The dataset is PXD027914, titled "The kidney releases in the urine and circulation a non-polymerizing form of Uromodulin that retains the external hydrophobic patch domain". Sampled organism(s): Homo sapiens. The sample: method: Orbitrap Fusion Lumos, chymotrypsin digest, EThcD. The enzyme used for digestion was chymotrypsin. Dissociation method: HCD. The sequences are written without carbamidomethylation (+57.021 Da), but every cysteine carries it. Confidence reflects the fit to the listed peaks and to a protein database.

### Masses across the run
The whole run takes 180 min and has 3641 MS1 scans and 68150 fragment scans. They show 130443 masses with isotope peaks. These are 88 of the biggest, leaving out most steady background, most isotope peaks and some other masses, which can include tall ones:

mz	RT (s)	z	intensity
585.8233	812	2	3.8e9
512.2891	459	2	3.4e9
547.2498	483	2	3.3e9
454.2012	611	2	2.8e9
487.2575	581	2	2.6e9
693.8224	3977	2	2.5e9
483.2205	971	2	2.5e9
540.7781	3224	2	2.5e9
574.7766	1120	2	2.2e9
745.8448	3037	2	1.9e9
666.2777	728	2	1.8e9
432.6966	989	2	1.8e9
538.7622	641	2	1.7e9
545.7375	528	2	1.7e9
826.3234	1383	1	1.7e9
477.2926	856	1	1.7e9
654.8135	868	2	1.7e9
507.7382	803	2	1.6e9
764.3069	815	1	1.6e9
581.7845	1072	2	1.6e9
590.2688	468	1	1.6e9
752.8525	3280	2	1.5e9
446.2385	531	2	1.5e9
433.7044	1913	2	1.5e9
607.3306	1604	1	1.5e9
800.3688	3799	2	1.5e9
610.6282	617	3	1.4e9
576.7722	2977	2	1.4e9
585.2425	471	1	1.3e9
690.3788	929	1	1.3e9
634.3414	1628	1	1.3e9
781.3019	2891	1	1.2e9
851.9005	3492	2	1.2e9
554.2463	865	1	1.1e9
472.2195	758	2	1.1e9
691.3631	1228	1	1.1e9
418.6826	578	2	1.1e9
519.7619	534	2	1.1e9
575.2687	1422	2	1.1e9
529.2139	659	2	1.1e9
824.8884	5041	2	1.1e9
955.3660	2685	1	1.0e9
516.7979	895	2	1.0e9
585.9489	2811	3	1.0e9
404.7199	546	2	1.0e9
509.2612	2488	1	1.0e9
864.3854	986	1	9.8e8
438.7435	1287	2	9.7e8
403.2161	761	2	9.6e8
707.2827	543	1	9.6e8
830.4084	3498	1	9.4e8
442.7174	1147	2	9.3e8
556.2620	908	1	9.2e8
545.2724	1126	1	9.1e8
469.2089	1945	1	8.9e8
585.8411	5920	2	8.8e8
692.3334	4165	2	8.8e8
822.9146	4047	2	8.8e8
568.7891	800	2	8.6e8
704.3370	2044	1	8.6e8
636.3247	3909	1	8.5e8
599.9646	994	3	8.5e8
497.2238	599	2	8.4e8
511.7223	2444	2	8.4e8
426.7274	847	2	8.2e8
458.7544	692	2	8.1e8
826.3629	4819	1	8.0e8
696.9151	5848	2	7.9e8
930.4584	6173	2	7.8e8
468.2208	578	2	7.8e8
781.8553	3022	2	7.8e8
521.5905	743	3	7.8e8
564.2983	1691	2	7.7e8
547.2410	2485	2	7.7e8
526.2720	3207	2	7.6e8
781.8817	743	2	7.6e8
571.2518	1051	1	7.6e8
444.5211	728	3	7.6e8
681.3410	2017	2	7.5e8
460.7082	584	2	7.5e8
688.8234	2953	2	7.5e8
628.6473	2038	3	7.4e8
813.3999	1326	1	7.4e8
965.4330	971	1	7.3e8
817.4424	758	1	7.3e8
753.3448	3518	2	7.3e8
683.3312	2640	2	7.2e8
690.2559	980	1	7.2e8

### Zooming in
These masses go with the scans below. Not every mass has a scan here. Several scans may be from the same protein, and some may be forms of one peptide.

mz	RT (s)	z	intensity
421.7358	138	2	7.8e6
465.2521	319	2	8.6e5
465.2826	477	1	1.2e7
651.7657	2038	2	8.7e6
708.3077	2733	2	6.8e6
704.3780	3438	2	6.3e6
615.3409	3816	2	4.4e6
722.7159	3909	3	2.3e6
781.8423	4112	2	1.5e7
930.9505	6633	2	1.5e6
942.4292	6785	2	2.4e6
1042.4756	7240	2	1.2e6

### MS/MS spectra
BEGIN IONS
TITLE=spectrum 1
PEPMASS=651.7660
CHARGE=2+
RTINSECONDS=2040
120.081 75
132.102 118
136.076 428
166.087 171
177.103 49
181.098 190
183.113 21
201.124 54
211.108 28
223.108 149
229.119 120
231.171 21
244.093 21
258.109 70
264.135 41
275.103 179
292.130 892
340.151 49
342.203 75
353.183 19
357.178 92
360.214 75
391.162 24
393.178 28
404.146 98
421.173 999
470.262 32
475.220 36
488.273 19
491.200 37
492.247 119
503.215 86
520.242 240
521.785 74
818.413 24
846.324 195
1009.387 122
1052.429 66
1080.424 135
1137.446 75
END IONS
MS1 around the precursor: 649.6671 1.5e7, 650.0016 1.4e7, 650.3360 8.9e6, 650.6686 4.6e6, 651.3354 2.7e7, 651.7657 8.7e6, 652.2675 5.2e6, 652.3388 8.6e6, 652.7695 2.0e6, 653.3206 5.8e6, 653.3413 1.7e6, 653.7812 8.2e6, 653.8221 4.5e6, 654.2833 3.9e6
Matches:
1) NTERDDDYAGF, probable
Interpreted peaks:
immonium F 120.081
immonium Y 136.076
y1 166.087
y2 223.108
int(YAG) 292.130
b7 846.324
b8 1009.387
a9 1052.429
b9 1080.424
b10 1137.446

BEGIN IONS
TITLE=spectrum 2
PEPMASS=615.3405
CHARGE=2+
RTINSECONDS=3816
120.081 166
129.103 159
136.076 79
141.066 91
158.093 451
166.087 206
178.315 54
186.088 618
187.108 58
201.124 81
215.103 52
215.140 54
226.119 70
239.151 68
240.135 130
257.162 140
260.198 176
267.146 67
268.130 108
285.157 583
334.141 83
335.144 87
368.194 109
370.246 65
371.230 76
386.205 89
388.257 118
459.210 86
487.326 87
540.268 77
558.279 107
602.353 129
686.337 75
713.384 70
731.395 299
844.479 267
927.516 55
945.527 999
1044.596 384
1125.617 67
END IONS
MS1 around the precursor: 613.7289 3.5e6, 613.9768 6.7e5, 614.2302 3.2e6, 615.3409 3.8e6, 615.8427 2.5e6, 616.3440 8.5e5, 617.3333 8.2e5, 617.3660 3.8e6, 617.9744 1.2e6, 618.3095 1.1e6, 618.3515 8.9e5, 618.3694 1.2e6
Matches:
1) NAVTIEDVQKL, secure
Interpreted peaks:
a2 158.093
b2 186.088
int(DV-CO) 187.108
int(VT) 201.124
int(DV) 215.103
int(TI) 215.140
a3 257.162
y2 260.198
b3-H2O 267.146
b3-NH3 268.130
b3 285.157
b4-H2O 368.194
y3-H2O 370.246
y3-NH3 371.230
b4 386.205
y3 388.257
int(TIED) 459.210
y4 487.326
y5 602.353
y6-H2O 713.384
y6 731.395
y7 844.479
y8-H2O 927.516
y8 945.527
y9 1044.596

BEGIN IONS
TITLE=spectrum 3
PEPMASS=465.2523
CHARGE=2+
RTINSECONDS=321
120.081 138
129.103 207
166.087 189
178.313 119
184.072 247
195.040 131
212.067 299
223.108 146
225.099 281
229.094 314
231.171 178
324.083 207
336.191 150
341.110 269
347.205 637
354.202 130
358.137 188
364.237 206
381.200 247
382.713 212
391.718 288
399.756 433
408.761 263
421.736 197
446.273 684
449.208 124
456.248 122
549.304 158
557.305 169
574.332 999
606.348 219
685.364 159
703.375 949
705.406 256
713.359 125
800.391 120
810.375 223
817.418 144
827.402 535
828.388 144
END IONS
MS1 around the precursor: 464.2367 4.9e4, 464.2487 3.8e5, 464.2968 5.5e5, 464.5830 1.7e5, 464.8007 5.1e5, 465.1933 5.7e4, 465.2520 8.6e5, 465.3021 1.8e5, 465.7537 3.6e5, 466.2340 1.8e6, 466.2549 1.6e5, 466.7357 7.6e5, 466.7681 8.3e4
Matches:
1) SHRPKTGF, secure
Interpreted peaks:
immonium F 120.081
y1 166.087
y2 223.108
b2 225.099
b6^2+ 354.202
b3 381.200
b7^2+ 382.713
y7^2+ 421.736
precursor-H2O^2+ 456.248
y5 549.304
b5 606.348
y6 705.406

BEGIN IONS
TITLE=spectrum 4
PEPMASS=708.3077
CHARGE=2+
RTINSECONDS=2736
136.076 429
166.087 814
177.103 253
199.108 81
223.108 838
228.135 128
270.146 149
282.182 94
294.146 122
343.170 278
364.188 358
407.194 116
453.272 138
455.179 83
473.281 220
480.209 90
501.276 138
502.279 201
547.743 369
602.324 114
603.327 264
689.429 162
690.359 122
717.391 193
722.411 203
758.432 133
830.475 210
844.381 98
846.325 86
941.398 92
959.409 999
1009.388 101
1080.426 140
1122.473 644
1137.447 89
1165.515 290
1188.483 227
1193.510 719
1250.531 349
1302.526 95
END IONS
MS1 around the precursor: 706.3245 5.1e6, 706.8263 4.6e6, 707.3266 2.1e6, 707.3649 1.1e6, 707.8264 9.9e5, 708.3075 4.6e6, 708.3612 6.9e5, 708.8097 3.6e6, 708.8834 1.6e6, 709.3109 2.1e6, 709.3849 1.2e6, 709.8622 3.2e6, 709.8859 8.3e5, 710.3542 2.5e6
Compared with scan 1, this peptide measures about 113.08 Da heavier. Recurring here: scan 1's y1 and y2. Shifted by that mass: scan 1's b7 to 959.409 (b8 here), b8 to 1122.473 (b9 here), b9 to 1193.510 (b10 here), b10 to 1250.531 (b11 here).
Matches:
1) INTERDDDYAGF, secure
Interpreted peaks:
immonium Y 136.076
y1 166.087
y2 223.108
b2 228.135
y3 294.146
b8^2+ 480.209
b7 844.381
b8-H2O 941.398
b8 959.409
b9 1122.473
a10 1165.515
y10 1188.483
b10 1193.510
b11 1250.531
y11 1302.526

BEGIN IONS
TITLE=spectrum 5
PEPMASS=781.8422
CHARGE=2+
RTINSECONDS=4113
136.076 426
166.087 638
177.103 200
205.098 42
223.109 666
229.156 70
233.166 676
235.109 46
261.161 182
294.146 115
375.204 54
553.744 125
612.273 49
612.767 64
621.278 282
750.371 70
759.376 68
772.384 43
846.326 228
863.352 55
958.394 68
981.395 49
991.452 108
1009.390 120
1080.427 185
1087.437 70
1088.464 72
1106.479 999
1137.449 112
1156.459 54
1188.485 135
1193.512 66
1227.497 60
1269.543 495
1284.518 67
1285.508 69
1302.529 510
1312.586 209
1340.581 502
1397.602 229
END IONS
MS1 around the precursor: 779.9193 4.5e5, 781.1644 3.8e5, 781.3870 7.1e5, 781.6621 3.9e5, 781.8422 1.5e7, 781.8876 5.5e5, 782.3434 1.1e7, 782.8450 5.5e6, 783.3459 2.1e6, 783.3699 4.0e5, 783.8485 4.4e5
Relative to scan 4, the neutral mass is about 147.07 Da heavier. The peaks in common include that scan's y1, y2, y3, y10 and y11. Moved by the same mass, divided by the ion's charge: that scan's b2 to 375.204 (b3 here), b7 to 991.452 (b8 here), b8 to 1106.479 (b9 here), b8^2+ to 553.744 (b9^2+ here), b9 to 1269.543 (b10 here).
Matches:
1) FINTERDDDYAGF, secure
Interpreted peaks:
immonium Y 136.076
y1 166.087
y2-H2O 205.098
y2 223.109
a2 233.166
int(YA) 235.109
b2 261.161
y3 294.146
b3 375.204
b9^2+ 553.744
y8 958.394
b8 991.452
y9 1087.437
b9-H2O 1088.464
b9 1106.479
y10 1188.485
b10 1269.543
y11-H2O 1284.518
y11-NH3 1285.508
y11 1302.529
a11 1312.586
b11 1340.581
b12 1397.602

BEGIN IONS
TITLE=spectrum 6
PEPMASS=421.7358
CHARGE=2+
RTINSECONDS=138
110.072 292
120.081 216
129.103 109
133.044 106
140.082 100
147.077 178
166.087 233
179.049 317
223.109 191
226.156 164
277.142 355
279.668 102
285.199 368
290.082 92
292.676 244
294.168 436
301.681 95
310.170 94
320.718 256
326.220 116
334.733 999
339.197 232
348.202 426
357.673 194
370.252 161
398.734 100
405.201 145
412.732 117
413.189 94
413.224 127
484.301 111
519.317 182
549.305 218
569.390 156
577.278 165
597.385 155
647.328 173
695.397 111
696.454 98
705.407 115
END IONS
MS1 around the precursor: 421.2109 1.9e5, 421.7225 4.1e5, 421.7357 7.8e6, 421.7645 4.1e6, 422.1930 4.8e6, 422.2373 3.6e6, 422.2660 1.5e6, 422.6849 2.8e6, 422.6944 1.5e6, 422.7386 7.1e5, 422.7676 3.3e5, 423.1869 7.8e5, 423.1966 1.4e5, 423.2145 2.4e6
Compared with scan 3, the neutral mass is about 87.03 Da lighter. Recurring here: scan 3's y1, y2, y5 and y6. Shifted by that mass, divided by the ion's charge: that scan's b3 to 294.168 (b2 here), b5 to 519.317 (b4 here), b7^2+ to 339.197 (b6^2+ here).
Matches:
1) HRPKTGF, secure
Interpreted peaks:
immonium H 110.072
immonium F 120.081
y1 166.087
y2 223.109
b2-NH3 277.142
b2 294.168
b5-H2O^2+ 301.681
b6^2+ 339.197
precursor-H2O^2+ 412.732
precursor-NH3^2+ 413.224
b4 519.317
y5 549.305
y6 705.407

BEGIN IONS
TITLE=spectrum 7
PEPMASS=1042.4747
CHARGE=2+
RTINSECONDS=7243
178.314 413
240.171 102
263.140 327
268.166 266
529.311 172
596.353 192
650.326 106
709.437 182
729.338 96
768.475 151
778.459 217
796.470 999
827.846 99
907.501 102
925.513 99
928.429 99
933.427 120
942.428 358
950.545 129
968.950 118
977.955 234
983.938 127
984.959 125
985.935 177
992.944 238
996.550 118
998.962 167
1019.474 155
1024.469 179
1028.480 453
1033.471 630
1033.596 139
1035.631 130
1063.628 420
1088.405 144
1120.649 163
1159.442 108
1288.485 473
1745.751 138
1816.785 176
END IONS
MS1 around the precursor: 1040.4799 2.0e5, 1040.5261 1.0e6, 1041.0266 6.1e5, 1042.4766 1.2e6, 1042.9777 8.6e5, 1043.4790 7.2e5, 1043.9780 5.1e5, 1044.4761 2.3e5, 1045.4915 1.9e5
Matches: no peptide assigned

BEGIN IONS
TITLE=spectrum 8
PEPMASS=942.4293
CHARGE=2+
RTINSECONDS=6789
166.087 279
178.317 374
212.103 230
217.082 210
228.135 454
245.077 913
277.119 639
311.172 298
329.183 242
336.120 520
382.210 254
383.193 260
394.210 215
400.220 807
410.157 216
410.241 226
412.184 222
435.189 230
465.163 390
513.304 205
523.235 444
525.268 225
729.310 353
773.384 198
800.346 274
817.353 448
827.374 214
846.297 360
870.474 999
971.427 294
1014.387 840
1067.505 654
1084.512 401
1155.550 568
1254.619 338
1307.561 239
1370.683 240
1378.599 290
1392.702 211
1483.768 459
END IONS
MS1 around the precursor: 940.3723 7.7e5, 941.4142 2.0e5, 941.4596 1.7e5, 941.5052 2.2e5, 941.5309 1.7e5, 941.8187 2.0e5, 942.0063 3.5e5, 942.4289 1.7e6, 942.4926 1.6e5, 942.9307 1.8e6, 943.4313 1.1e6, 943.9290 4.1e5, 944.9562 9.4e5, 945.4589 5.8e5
Matches:
1) VQTVNCDPGLAVGYDEF, secure
Interpreted peaks:
y1 166.087
b2 228.135
y2-H2O 277.119
b3-H2O 311.172
b3 329.183
int(GYD) 336.120
int(DPGL) 383.193
y3 410.157
b4-H2O 410.241
int(VGYD) 435.189
int(GYDE) 465.163
b5-NH3 525.268
y6 729.310
y7 800.346
b7 817.353
b9 971.427
y10 1067.505
b10 1084.512
b11 1155.550
b12 1254.619

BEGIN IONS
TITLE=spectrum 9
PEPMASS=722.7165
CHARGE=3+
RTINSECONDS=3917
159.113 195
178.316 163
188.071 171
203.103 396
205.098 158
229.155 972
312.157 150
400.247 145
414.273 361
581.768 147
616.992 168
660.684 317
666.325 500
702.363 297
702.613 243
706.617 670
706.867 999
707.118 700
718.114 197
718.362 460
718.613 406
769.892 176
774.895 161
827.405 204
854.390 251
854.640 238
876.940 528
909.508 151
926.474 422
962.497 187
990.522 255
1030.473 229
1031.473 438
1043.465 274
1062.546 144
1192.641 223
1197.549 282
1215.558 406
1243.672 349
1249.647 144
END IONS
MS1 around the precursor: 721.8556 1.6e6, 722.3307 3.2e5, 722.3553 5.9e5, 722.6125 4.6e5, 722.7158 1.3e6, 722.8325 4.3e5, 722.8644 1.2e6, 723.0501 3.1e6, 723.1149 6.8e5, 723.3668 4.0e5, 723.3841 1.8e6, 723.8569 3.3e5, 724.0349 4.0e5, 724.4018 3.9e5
Matches:
1) SVKVVN(+0.98)STTGPGEHLRNALW, probable
Interpreted peaks:
a2 159.113
y1 205.098
b4 414.273
y18^3+ 660.684
y14^2+ 769.892
y15^2+ 827.405
y16^2+ 876.940
y7 909.508
y17^2+ 926.474
y18^2+ 990.522
y11 1249.647

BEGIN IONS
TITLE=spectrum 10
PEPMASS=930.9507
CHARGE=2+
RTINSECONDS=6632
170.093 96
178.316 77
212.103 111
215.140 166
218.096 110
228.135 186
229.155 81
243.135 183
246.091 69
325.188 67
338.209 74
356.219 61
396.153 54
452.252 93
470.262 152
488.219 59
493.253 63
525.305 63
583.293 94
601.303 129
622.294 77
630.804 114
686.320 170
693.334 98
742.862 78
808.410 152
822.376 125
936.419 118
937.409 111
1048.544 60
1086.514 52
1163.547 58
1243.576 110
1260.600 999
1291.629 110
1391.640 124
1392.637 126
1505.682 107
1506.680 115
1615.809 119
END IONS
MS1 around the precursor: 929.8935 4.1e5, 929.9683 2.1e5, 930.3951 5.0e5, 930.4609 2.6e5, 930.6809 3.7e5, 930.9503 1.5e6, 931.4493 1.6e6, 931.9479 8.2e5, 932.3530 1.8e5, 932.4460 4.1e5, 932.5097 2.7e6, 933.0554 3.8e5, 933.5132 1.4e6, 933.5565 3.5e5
Matches: unknown

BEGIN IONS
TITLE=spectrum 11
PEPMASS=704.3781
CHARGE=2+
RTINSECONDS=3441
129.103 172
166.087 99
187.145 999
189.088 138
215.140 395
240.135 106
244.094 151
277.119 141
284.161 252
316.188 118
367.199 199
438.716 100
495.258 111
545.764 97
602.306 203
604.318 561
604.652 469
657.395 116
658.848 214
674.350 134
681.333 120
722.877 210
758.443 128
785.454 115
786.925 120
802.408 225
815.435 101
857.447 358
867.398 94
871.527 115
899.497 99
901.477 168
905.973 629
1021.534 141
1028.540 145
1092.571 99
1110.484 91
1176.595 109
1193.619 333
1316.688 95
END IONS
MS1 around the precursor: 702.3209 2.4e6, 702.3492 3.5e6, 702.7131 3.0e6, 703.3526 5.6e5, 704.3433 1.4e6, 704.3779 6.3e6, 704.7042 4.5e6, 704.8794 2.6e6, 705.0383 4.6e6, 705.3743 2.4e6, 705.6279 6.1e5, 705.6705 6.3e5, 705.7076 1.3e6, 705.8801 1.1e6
Matches:
1) TITAGSKVIQNEF, secure
Interpreted peaks:
y1 166.087
a2 187.145
b2 215.140
y2-H2O 277.119
b3 316.188
b8 758.443
b9 871.527
y9 1021.534
y10 1092.571
y11-NH3 1176.595
y11 1193.619

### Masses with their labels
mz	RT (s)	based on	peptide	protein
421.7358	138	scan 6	HRPKTGF	THBS1
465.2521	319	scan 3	SHRPKTGF	THBS1
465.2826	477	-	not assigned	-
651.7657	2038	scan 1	NTERDDDYAGF	THBS1
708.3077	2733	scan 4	INTERDDDYAGF	THBS1
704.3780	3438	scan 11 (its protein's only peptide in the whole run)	TITAGSKVIQNEF	FABP1 (rests on one peptide)
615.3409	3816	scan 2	NAVTIEDVQKL	PSAT1
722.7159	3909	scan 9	SVKVVN(+0.98)STTGPGEHLRNALW	THBS1
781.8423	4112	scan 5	FINTERDDDYAGF	THBS1
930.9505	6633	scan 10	not assigned	-
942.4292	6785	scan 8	VQTVNCDPGLAVGYDEF	THBS1
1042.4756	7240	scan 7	not assigned	-

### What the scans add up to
- Scans 1, 3, 4, 5, 6, 8 and 9: 7 peptides of Thrombospondin-1 (THBS1, P07996). These scans cover residues 987-1003, 1013-1025, 1062-1081 and 1113-1120 of its 1170 residues.